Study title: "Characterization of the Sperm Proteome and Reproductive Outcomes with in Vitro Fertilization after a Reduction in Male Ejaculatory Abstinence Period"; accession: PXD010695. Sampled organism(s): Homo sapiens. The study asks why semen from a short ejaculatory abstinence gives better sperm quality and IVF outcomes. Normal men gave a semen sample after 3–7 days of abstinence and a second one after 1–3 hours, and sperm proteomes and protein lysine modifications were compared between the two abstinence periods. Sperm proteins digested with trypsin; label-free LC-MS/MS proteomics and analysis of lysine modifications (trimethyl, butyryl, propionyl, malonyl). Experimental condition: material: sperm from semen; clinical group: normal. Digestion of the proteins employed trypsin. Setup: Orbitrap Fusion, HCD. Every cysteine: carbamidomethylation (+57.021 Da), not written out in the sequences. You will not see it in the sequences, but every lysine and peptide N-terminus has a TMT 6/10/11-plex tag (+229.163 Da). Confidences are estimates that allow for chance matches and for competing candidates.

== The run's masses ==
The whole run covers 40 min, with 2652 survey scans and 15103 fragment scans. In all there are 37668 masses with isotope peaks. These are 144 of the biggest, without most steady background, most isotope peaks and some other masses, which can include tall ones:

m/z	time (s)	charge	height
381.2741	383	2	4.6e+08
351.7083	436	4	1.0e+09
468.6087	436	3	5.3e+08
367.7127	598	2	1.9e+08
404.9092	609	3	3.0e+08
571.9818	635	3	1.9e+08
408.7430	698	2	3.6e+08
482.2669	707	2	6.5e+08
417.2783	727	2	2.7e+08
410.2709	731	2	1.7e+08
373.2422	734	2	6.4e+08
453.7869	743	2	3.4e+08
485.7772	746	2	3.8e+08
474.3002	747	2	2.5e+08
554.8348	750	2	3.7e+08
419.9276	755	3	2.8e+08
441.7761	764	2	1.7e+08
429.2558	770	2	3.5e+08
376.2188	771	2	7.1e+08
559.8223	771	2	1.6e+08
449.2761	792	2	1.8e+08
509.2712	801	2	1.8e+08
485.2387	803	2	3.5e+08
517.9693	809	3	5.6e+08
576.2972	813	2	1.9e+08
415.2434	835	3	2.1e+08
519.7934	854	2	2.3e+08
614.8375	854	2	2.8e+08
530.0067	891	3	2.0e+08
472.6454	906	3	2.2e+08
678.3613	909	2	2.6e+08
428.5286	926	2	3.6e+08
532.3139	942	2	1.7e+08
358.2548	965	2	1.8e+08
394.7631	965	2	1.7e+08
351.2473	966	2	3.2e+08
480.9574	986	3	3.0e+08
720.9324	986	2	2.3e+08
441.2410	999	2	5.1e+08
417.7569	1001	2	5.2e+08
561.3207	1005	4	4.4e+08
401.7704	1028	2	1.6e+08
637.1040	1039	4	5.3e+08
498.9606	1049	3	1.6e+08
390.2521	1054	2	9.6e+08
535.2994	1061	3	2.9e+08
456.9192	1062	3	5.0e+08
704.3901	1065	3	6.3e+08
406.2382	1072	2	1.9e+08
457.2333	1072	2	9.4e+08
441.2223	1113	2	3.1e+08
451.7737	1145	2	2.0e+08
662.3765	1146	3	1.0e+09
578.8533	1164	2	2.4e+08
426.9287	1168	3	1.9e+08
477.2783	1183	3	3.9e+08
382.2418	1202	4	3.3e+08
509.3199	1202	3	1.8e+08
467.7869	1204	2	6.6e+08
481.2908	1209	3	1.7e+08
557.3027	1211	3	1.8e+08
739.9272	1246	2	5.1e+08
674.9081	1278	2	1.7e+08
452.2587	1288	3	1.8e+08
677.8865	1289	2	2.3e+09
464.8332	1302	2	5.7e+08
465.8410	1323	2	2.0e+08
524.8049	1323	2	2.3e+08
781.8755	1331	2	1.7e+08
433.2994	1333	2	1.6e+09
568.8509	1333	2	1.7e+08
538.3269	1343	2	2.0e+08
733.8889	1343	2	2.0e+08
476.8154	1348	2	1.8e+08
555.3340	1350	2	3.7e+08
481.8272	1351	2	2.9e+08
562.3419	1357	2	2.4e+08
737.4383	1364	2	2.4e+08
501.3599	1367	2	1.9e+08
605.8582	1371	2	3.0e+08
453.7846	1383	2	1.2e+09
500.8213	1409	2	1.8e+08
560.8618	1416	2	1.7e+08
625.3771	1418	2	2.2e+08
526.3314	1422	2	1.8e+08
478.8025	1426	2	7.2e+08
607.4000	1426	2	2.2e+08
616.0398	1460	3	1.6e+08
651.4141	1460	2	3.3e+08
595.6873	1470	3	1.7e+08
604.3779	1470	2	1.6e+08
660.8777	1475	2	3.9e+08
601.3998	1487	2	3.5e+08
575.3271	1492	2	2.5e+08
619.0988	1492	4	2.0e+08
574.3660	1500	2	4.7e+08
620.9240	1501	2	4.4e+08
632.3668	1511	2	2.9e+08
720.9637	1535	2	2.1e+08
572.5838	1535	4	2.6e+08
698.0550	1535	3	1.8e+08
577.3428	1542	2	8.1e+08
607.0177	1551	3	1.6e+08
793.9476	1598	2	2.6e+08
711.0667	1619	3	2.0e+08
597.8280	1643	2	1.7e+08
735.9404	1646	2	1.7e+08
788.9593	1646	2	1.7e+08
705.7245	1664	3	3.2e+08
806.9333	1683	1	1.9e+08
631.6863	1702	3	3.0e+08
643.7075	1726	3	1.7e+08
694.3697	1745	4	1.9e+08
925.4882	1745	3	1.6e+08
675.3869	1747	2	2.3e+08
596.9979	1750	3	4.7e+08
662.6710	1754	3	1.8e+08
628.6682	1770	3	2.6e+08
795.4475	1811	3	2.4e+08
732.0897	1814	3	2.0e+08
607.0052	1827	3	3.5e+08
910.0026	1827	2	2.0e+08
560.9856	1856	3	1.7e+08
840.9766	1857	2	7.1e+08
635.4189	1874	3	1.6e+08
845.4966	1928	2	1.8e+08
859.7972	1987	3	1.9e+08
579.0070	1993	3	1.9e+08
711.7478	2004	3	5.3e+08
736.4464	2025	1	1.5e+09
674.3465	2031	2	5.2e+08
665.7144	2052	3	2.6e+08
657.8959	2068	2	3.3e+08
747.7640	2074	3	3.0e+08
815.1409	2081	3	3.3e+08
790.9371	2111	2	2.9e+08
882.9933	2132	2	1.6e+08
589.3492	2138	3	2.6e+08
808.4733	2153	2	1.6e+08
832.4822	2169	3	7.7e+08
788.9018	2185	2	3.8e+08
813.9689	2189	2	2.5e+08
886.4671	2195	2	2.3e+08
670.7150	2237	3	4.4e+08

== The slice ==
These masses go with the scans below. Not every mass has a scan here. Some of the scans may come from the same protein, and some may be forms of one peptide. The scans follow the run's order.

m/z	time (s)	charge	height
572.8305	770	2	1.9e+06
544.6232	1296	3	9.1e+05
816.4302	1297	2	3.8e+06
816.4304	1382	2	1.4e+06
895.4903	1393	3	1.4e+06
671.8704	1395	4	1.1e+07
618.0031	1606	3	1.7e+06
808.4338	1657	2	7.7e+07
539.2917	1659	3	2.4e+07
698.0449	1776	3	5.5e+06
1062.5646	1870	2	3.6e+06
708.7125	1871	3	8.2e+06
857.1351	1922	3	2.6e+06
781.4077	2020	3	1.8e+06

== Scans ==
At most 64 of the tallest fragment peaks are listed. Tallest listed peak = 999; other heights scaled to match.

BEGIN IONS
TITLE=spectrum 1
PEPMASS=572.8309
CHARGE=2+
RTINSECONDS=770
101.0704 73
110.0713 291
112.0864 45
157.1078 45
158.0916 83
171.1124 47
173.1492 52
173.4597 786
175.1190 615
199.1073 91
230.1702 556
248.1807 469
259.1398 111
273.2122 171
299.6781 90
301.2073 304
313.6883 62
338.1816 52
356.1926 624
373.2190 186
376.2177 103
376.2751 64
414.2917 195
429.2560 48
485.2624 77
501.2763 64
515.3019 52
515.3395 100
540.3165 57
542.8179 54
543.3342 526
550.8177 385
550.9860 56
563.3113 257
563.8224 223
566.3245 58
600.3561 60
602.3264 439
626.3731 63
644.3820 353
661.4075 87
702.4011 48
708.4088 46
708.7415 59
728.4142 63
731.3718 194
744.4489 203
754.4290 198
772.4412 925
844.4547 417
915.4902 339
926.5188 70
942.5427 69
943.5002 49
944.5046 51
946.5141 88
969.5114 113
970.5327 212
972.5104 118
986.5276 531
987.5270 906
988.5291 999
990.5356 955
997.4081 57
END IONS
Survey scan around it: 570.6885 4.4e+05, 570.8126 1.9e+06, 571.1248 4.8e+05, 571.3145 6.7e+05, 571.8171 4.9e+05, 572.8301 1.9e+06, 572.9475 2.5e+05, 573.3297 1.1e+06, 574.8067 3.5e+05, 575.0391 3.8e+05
Rank 1: ALETQPTR
Match probability: 0.99
From: Cilia- and flagella-associated protein 99 (CFAP99, D6REC4)
Peak labels: [(175.1190, "y1"), (373.2190, "y3"), (501.2763, "y4"), (602.3264, "y5"), (731.3718, "y6"), (844.4547, "y7"), (301.2073, "b1"), (414.2917, "b2"), (543.3342, "b3"), (644.3820, "b4"), (772.4412, "b5"), (970.5327, "b7"), (157.1078, "y1-H2O"), (158.0916, "y1-NH3"), (259.1398, "y2-NH3"), (356.1926, "y3-NH3"), (626.3731, "b4-H2O"), (754.4290, "b5-H2O"), (273.2122, "a1"), (515.3395, "a3"), (744.4489, "a5"), (942.5427, "a7"), (563.8224, "p-H2O++"), (171.1124, "internal PT-CO"), (199.1073, "internal PT"), (101.0704, "Imm-Q"), (112.0864, "Imm-R-NH3"), (230.1702, "intact tag")]

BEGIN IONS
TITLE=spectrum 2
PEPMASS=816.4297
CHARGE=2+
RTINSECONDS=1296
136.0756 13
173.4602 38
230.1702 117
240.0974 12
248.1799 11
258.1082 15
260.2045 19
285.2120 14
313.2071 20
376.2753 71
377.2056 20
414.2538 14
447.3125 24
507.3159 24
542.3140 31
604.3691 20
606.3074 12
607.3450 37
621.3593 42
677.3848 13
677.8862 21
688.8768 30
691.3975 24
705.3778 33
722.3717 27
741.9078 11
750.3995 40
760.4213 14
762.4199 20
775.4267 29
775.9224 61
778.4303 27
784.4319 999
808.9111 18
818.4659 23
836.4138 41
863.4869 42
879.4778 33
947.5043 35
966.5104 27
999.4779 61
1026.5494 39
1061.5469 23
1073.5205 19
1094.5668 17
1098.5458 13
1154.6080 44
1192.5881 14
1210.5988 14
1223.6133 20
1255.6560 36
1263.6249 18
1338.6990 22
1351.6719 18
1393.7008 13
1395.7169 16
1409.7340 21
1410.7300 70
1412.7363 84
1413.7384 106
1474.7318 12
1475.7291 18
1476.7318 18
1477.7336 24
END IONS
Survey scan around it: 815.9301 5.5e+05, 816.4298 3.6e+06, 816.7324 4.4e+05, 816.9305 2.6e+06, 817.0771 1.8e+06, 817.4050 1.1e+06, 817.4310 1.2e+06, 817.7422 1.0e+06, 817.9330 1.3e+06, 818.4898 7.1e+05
Rank 1: M(+15.99)TQYLENMK
Match probability: 0.90
From: NADH-cytochrome b5 reductase 2 (CYB5R2, Q6BCY4)
Peak labels: [(376.2753, "y1"), (507.3159, "y2"), (621.3593, "y3"), (750.3995, "y4"), (863.4869, "y5"), (1026.5494, "y6"), (1154.6080, "y7"), (1255.6560, "y8"), (377.2056, "b1"), (606.3074, "b3"), (414.2538, "b2-CH4SO"), (542.3140, "b3-CH4SO"), (705.3778, "b4-CH4SO"), (818.4659, "b5-CH4SO"), (947.5043, "b6-CH4SO"), (1061.5469, "b7-CH4SO"), (1192.5881, "b8-CH4SO"), (784.4319, "p-CH4SO++"), (136.0756, "Imm-Y"), (230.1702, "intact tag")]
Apparently also in the isolation window: VFQSSTSQEQVYNDCAK (3+), giving y2 447.3125, b3 604.3691, y3 607.3450, b4 691.3975, y4 722.3717, b5 778.4303, y5 836.4138, b6 879.4778, b7 966.5104, y6 999.4779, b8 1094.5668, y7 1098.5458, b9 1223.6133, b10 1351.6719

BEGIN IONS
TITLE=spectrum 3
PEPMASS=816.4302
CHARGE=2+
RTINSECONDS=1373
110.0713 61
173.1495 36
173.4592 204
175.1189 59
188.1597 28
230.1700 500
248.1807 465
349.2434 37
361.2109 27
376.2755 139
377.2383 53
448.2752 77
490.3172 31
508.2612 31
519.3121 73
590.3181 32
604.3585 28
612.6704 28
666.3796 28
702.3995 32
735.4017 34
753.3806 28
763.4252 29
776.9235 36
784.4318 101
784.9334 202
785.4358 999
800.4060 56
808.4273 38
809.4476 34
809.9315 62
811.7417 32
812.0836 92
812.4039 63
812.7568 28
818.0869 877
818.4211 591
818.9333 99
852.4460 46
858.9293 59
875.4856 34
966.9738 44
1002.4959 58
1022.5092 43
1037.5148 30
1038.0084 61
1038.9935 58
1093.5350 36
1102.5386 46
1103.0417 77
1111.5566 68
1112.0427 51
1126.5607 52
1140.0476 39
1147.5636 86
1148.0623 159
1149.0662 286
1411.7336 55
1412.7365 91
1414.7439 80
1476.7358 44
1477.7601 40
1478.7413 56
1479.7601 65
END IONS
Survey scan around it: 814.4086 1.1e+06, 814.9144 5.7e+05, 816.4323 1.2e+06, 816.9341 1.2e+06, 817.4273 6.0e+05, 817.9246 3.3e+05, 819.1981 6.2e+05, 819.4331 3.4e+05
Rank 1: MTQYLENM(+15.99)K
Match probability: 0.90
From: NADH-cytochrome b5 reductase 2 (CYB5R2, Q6BCY4)
Peak labels: [(376.2755, "y1"), (361.2109, "b1"), (590.3181, "b3"), (753.3806, "b4"), (702.3995, "y4-CH4SO"), (784.4318, "p-CH4SO++"), (230.1700, "intact tag")]

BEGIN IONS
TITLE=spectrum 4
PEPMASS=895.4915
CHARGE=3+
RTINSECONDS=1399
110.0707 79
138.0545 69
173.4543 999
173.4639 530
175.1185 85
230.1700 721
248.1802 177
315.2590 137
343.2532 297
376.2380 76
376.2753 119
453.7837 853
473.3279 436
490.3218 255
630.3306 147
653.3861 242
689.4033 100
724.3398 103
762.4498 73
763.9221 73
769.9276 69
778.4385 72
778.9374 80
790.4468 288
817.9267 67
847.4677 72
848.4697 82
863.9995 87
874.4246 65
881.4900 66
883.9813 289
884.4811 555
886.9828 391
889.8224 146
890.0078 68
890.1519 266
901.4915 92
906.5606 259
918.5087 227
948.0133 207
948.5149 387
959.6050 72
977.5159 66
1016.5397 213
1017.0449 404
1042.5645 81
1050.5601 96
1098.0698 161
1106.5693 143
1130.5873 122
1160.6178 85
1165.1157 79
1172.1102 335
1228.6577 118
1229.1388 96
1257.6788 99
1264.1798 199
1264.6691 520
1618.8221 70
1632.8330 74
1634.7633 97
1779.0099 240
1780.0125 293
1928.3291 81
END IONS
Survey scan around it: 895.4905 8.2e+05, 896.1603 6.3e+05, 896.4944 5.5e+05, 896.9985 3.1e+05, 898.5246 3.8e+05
Rank 1: LFYHGPGNLGIRPDQTSEPK
Match probability: 0.99
From: NADH-cytochrome b5 reductase 2 (CYB5R2, Q6BCY4)
Peak labels: [(376.2753, "y1"), (473.3279, "y2"), (689.4033, "y4"), (918.5087, "y6"), (1130.5873, "y8"), (1016.5397, "y17++"), (1098.0698, "y18++"), (343.2532, "b1"), (490.3218, "b2"), (653.3861, "b3"), (790.4468, "b4"), (847.4677, "b5"), (1228.6577, "b9"), (883.9813, "b14++"), (948.0133, "b15++"), (1106.5693, "b18++"), (315.2590, "a1"), (762.4498, "a4"), (889.8224, "p-NH3+++"), (110.0707, "Imm-H"), (230.1700, "intact tag"), (884.4811, "b14++ iso1"), (890.1519, "p-NH3+++ iso1"), (948.5149, "b15++ iso1"), (1017.0449, "y17++ iso1")]

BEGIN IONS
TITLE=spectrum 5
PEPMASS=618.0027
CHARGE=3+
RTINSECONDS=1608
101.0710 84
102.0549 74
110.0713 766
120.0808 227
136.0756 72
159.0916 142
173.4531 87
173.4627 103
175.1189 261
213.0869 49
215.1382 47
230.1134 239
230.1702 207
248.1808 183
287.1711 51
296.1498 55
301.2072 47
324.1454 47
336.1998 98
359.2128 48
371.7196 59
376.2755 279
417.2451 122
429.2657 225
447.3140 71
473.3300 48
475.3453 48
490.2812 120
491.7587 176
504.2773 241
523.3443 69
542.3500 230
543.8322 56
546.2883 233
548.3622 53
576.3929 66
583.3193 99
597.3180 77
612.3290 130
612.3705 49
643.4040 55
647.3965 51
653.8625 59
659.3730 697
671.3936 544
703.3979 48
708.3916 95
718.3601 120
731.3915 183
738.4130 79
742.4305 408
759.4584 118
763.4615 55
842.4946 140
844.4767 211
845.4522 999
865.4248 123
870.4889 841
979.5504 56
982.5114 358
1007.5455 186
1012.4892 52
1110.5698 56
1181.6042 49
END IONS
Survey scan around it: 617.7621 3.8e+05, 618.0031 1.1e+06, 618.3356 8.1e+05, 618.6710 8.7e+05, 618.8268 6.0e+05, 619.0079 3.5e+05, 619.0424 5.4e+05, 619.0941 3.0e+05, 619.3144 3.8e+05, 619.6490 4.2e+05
Rank 1: AQLEAQHWLELER
Match probability: 0.99
From: Cilia- and flagella-associated protein 99 (CFAP99, D6REC4)
Peak labels: [(175.1189, "y1"), (417.2451, "y3"), (546.2883, "y4"), (659.3730, "y5"), (845.4522, "y6"), (982.5114, "y7"), (491.7587, "y7++"), (1110.5698, "y8"), (1181.6042, "y9"), (301.2072, "b1"), (429.2657, "b2"), (542.3500, "b3"), (671.3936, "b4"), (742.4305, "b5"), (870.4889, "b6"), (1007.5455, "b7"), (504.2773, "b7++"), (597.3180, "b8++"), (653.8625, "b9++"), (842.4946, "a6"), (979.5504, "a7"), (612.3290, "p-NH3+++"), (296.1498, "internal HW-CO"), (324.1454, "internal HW"), (101.0710, "Imm-Q"), (102.0549, "Imm-E"), (110.0713, "Imm-H"), (159.0916, "Imm-W"), (230.1702, "intact tag")]

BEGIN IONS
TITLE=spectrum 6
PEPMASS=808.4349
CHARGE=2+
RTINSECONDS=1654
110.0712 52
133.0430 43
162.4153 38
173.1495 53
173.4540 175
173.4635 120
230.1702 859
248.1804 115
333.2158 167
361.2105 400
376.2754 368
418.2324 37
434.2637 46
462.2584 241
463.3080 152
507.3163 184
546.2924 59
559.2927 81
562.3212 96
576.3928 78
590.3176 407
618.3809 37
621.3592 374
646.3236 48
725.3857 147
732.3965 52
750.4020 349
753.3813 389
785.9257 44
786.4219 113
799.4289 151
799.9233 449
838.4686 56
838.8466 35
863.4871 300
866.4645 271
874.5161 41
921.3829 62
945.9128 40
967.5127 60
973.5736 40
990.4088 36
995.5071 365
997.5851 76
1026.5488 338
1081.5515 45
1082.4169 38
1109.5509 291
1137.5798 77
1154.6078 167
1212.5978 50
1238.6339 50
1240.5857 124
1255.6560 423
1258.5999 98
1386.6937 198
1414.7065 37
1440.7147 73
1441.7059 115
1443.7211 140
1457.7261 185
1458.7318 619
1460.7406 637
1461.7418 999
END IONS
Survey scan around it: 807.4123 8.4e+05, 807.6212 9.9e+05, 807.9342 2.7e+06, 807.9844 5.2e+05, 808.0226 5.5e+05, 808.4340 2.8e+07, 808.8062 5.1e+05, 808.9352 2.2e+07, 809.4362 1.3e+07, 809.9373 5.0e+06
Against scan 2, the neutral mass is about 15.99 Da lighter. Shared peaks include scan 2's y1, y2, y3, y4, y5, y6, y7 and y8. Moved by the same mass: that scan's b1 to 361.2105, b3 to 590.3176.
Rank 1: MTQYLENMK
Match probability: 0.99
From: NADH-cytochrome b5 reductase 2 (CYB5R2, Q6BCY4)
Peak labels: [(376.2754, "y1"), (507.3163, "y2"), (621.3592, "y3"), (750.4020, "y4"), (863.4871, "y5"), (1026.5488, "y6"), (1154.6078, "y7"), (1255.6560, "y8"), (361.2105, "b1"), (462.2584, "b2"), (590.3176, "b3"), (753.3813, "b4"), (866.4645, "b5"), (995.5071, "b6"), (1109.5509, "b7"), (1240.5857, "b8"), (732.3965, "y4-H2O"), (1137.5798, "y7-NH3"), (1238.6339, "y8-NH3"), (333.2158, "a1"), (434.2637, "a2"), (562.3212, "a3"), (725.3857, "a4"), (838.4686, "a5"), (967.5127, "a6"), (1081.5515, "a7"), (1212.5978, "a8"), (799.4289, "p-H2O++"), (799.9233, "p-NH3++"), (230.1702, "intact tag")]

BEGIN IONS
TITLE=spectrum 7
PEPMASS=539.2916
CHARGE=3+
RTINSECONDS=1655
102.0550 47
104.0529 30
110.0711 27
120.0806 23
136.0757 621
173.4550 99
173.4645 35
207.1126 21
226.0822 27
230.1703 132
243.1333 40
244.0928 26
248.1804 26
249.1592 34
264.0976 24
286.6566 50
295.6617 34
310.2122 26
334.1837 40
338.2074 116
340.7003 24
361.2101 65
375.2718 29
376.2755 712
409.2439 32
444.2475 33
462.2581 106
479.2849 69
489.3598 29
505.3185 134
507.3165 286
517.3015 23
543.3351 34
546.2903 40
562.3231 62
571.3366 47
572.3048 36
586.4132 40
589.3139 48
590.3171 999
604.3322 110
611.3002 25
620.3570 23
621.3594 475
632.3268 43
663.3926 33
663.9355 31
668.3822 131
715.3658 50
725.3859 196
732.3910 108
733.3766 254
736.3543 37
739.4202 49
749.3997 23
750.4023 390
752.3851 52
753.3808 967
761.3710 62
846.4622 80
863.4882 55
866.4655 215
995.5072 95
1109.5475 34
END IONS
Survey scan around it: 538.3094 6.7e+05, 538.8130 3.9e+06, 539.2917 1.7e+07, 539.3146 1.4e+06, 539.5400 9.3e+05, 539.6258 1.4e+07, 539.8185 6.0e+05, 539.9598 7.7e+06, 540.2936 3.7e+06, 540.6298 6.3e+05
Same neutral mass as scan 6, at another charge and at about the same time. Recurring here: that scan's b5, b6, b7, y1, y2, y3, y4 and y5.
Rank 1: MTQYLENMK
Match probability: 0.99
From: NADH-cytochrome b5 reductase 2 (CYB5R2, Q6BCY4)
Peak labels: [(376.2755, "y1"), (507.3165, "y2"), (621.3594, "y3"), (750.4023, "y4"), (863.4882, "y5"), (361.2101, "b1"), (462.2581, "b2"), (590.3171, "b3"), (753.3808, "b4"), (866.4655, "b5"), (995.5072, "b6"), (1109.5475, "b7"), (604.3322, "y3-NH3"), (732.3910, "y4-H2O"), (733.3766, "y4-NH3"), (846.4622, "y5-NH3"), (444.2475, "b2-H2O"), (572.3048, "b3-H2O"), (736.3543, "b4-NH3"), (562.3231, "a3"), (725.3859, "a4"), (226.0822, "internal EN-H2O"), (243.1333, "internal LE"), (244.0928, "internal EN"), (102.0550, "Imm-E"), (104.0529, "Imm-M"), (136.0757, "Imm-Y"), (230.1703, "intact tag")]

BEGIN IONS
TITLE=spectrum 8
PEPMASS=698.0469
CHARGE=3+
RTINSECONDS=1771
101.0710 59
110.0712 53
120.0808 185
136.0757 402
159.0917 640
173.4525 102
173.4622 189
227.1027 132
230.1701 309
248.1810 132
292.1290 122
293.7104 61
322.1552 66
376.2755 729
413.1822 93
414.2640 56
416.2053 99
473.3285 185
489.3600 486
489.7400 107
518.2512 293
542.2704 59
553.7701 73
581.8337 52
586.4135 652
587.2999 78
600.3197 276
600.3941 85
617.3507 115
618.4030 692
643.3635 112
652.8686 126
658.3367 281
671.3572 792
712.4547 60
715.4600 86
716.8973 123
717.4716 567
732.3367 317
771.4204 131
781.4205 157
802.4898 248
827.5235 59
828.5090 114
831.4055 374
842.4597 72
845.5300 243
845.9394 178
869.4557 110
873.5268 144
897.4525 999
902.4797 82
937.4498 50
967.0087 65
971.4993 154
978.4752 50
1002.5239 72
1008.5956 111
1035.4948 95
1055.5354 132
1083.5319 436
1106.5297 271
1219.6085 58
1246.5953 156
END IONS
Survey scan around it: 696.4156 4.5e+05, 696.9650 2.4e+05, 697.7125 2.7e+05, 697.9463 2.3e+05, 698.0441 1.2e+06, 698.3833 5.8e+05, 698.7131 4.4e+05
Rank 1: DSDGQVFGALASEPLK
Match probability: 0.99
From: Oxidation resistance protein 1 (OXR1, Q8N573)
Peak labels: [(376.2755, "y1"), (489.3600, "y2"), (586.4135, "y3"), (293.7104, "y3++"), (715.4600, "y4"), (802.4898, "y5"), (873.5268, "y6"), (732.3367, "b5"), (831.4055, "b6"), (978.4752, "b7"), (1035.4948, "b8"), (1106.5297, "b9"), (1219.6085, "b10"), (101.0710, "Imm-Q"), (120.0808, "Imm-F"), (230.1701, "intact tag")]

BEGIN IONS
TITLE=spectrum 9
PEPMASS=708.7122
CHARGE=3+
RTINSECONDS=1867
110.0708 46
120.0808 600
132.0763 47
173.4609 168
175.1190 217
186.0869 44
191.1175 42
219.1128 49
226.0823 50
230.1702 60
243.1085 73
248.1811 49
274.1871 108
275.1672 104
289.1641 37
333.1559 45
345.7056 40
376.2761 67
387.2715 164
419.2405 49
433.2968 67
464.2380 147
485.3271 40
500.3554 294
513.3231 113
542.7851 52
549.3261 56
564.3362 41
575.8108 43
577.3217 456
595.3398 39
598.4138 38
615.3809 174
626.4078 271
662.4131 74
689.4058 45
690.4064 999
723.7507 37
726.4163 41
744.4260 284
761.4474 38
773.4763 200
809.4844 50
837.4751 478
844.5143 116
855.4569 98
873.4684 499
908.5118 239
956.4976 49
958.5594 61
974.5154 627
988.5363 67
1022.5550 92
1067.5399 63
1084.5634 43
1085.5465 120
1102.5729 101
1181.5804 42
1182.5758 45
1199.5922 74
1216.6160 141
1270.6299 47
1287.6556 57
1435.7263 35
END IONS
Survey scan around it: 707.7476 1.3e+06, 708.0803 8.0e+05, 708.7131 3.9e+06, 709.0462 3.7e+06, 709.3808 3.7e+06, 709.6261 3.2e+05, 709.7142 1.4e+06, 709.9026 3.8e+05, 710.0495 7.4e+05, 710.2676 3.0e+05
Rank 1: M(+15.99)SLIFANQTEEDILVR
Match probability: 0.99
From: NADH-cytochrome b5 reductase 2 (CYB5R2, Q6BCY4)
Peak labels: [(175.1190, "y1"), (274.1871, "y2"), (387.2715, "y3"), (500.3554, "y4"), (615.3809, "y5"), (744.4260, "y6"), (873.4684, "y7"), (974.5154, "y8"), (1102.5729, "y9"), (1216.6160, "y10"), (1287.6556, "y11"), (464.2380, "b2"), (577.3217, "b3"), (690.4064, "b4"), (837.4751, "b5"), (908.5118, "b6"), (1022.5550, "b7"), (726.4163, "y6-H2O"), (855.4569, "y7-H2O"), (956.4976, "y8-H2O"), (1084.5634, "y9-H2O"), (1085.5465, "y9-NH3"), (542.7851, "y9-H2O++"), (1199.5922, "y10-NH3"), (1270.6299, "y11-NH3"), (513.3231, "b3-CH4SO"), (626.4078, "b4-CH4SO"), (773.4763, "b5-CH4SO"), (844.5143, "b6-CH4SO"), (958.5594, "b7-CH4SO"), (549.3261, "a3"), (662.4131, "a4"), (809.4844, "a5"), (186.0869, "internal AN"), (191.1175, "internal FA-CO"), (219.1128, "internal FA"), (243.1085, "internal NQ"), (333.1559, "internal FAN"), (120.0808, "Imm-F"), (230.1702, "intact tag")]

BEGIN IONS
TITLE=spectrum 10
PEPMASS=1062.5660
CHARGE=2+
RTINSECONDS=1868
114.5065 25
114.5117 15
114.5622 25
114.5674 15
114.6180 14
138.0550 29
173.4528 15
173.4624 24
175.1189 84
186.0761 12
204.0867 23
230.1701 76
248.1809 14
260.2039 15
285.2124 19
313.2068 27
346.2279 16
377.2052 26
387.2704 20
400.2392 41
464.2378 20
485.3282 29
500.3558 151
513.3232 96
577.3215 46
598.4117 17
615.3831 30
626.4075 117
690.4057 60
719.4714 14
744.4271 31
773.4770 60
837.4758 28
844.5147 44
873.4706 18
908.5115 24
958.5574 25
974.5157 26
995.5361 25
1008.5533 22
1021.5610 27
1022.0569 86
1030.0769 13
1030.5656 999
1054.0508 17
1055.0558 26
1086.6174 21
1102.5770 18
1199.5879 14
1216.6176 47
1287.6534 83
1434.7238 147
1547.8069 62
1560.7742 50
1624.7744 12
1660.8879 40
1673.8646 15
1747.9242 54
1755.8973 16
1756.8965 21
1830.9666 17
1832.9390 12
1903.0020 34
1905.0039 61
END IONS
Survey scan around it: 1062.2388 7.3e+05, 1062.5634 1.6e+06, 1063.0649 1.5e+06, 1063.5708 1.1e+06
The same neutral mass as scan 9, in a different charge state and at about the same time. The peaks in common include that scan's y4, y5, y6, y7, y8, y9, y10 and y11.
Rank 1: M(+15.99)SLIFANQTEEDILVR
Match probability: 0.99
From: NADH-cytochrome b5 reductase 2 (CYB5R2, Q6BCY4)
Peak labels: [(175.1189, "y1"), (387.2704, "y3"), (500.3558, "y4"), (615.3831, "y5"), (744.4271, "y6"), (873.4706, "y7"), (974.5157, "y8"), (1102.5770, "y9"), (1216.6176, "y10"), (1287.6534, "y11"), (1434.7238, "y12"), (1547.8069, "y13"), (1660.8879, "y14"), (1747.9242, "y15"), (377.2052, "b1"), (464.2378, "b2"), (577.3215, "b3"), (690.4057, "b4"), (837.4758, "b5"), (908.5115, "b6"), (1624.7744, "b12"), (1199.5879, "y10-NH3"), (400.2392, "b2-CH4SO"), (513.3232, "b3-CH4SO"), (626.4075, "b4-CH4SO"), (773.4770, "b5-CH4SO"), (844.5147, "b6-CH4SO"), (958.5574, "b7-CH4SO"), (1086.6174, "b8-CH4SO"), (1560.7742, "b12-CH4SO"), (1673.8646, "b13-CH4SO"), (1832.9390, "b14-H2O"), (1030.5656, "p-CH4SO++"), (1054.0508, "p-NH3++"), (230.1701, "intact tag")]

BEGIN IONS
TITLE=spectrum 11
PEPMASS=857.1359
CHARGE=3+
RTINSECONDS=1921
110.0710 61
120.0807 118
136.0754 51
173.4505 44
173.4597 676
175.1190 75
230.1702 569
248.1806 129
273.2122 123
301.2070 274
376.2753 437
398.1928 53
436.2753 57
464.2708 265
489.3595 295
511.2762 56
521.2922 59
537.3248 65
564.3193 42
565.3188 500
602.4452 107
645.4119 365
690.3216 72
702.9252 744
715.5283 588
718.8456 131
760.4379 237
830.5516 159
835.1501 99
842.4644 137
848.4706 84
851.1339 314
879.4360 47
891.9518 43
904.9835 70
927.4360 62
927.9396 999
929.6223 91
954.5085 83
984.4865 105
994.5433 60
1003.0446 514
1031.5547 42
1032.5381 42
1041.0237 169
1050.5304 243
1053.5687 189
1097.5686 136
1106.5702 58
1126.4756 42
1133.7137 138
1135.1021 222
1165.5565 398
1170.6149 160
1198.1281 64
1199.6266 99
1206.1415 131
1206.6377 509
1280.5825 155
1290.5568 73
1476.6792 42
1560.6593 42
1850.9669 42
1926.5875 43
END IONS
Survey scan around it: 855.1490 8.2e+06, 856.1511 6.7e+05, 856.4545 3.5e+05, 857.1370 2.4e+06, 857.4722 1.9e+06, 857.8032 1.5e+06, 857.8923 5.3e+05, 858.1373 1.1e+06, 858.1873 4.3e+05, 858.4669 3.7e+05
Rank 1: AYTPVSSDDDRGFVDLIIK
Match probability: 0.99
From: NADH-cytochrome b5 reductase 2 (CYB5R2, Q6BCY4)
Peak labels: [(376.2753, "y1"), (489.3595, "y2"), (602.4452, "y3"), (715.5283, "y4"), (830.5516, "y5"), (929.6223, "y6"), (1133.7137, "y8"), (645.4119, "y9++"), (702.9252, "y10++"), (760.4379, "y11++"), (904.9835, "y14++"), (1003.0446, "y16++"), (1053.5687, "y17++"), (1135.1021, "y18++"), (301.2070, "b1"), (464.2708, "b2"), (565.3188, "b3"), (848.4706, "b6"), (1050.5304, "b8"), (1165.5565, "b9"), (1280.5825, "b10"), (718.8456, "b11++"), (927.9396, "b15++"), (984.4865, "b16++"), (1041.0237, "b17++"), (1097.5686, "b18++"), (1476.6792, "b12-NH3"), (273.2122, "a1"), (436.2753, "a2"), (537.3248, "a3"), (851.1339, "p-H2O+++"), (120.0807, "Imm-F"), (136.0754, "Imm-Y"), (230.1702, "intact tag")]

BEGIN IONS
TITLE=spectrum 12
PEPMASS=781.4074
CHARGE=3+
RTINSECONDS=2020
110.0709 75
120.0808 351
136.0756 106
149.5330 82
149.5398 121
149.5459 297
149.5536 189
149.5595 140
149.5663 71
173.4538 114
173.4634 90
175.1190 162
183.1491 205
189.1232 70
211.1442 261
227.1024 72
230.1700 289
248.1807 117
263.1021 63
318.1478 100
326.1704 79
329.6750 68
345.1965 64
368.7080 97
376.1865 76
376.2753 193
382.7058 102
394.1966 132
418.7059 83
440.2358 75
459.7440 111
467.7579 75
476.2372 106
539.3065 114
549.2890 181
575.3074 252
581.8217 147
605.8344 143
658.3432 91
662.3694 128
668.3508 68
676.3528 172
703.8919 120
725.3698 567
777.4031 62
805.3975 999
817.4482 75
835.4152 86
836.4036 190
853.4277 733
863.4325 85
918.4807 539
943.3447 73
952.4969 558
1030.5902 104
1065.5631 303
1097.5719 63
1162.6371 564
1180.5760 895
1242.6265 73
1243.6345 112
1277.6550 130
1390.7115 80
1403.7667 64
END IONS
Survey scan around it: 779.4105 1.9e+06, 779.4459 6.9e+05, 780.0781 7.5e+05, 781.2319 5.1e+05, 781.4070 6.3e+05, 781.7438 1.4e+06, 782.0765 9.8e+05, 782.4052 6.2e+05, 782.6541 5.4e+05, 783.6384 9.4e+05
Rank 1: DMVTELFDPLVQGEVQHR
Match probability: 0.99
From: EKC/KEOPS complex subunit GON7 (GON7, Q9BXV9)
Peak labels: [(175.1190, "y1"), (440.2358, "y3"), (539.3065, "y4"), (668.3508, "y5"), (725.3698, "y6"), (853.4277, "y7"), (952.4969, "y8"), (1162.6371, "y10"), (581.8217, "y10++"), (1277.6550, "y11"), (345.1965, "b1"), (476.2372, "b2"), (575.3074, "b3"), (676.3528, "b4"), (805.3975, "b5"), (918.4807, "b6"), (1180.5760, "b8"), (1390.7115, "b10"), (835.4152, "y7-H2O"), (836.4036, "y7-NH3"), (418.7059, "y7-NH3++"), (658.3432, "b4-H2O"), (777.4031, "a5"), (183.1491, "internal PL-CO"), (211.1442, "internal PL"), (263.1021, "internal FD"), (326.1704, "internal DPL"), (376.1865, "internal LFD"), (110.0709, "Imm-H"), (120.0808, "Imm-F"), (230.1700, "intact tag")]

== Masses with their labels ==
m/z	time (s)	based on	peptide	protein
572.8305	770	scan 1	ALETQPTR	CFAP99
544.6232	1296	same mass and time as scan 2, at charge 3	M(+15.99)TQYLENMK	CYB5R2
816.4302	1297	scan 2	M(+15.99)TQYLENMK	CYB5R2
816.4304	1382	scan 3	MTQYLENM(+15.99)K	CYB5R2
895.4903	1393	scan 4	LFYHGPGNLGIRPDQTSEPK	CYB5R2
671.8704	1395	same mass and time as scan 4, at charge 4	LFYHGPGNLGIRPDQTSEPK	CYB5R2
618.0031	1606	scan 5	AQLEAQHWLELER	CFAP99
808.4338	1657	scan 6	MTQYLENMK	CYB5R2
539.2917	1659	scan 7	MTQYLENMK	CYB5R2
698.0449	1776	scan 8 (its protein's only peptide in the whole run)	DSDGQVFGALASEPLK	OXR1 (rests on one peptide)
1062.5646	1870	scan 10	M(+15.99)SLIFANQTEEDILVR	CYB5R2
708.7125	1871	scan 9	M(+15.99)SLIFANQTEEDILVR	CYB5R2
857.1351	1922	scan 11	AYTPVSSDDDRGFVDLIIK	CYB5R2
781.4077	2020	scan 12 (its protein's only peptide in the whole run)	DMVTELFDPLVQGEVQHR	GON7 (rests on one peptide)

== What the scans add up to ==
- Scans 1 and 5: 2 peptides of Cilia- and flagella-associated protein 99 (CFAP99, D6REC4). These scans cover residues 469-476 and 609-621 of its 646 residues.
- Scans 2, 3, 4, 6, 7, 9, 10 and 11: 4 peptides of NADH-cytochrome b5 reductase 2 (CYB5R2, Q6BCY4). These scans cover residues 68-86, 102-110, 124-143 and 179-194 of its 276 residues.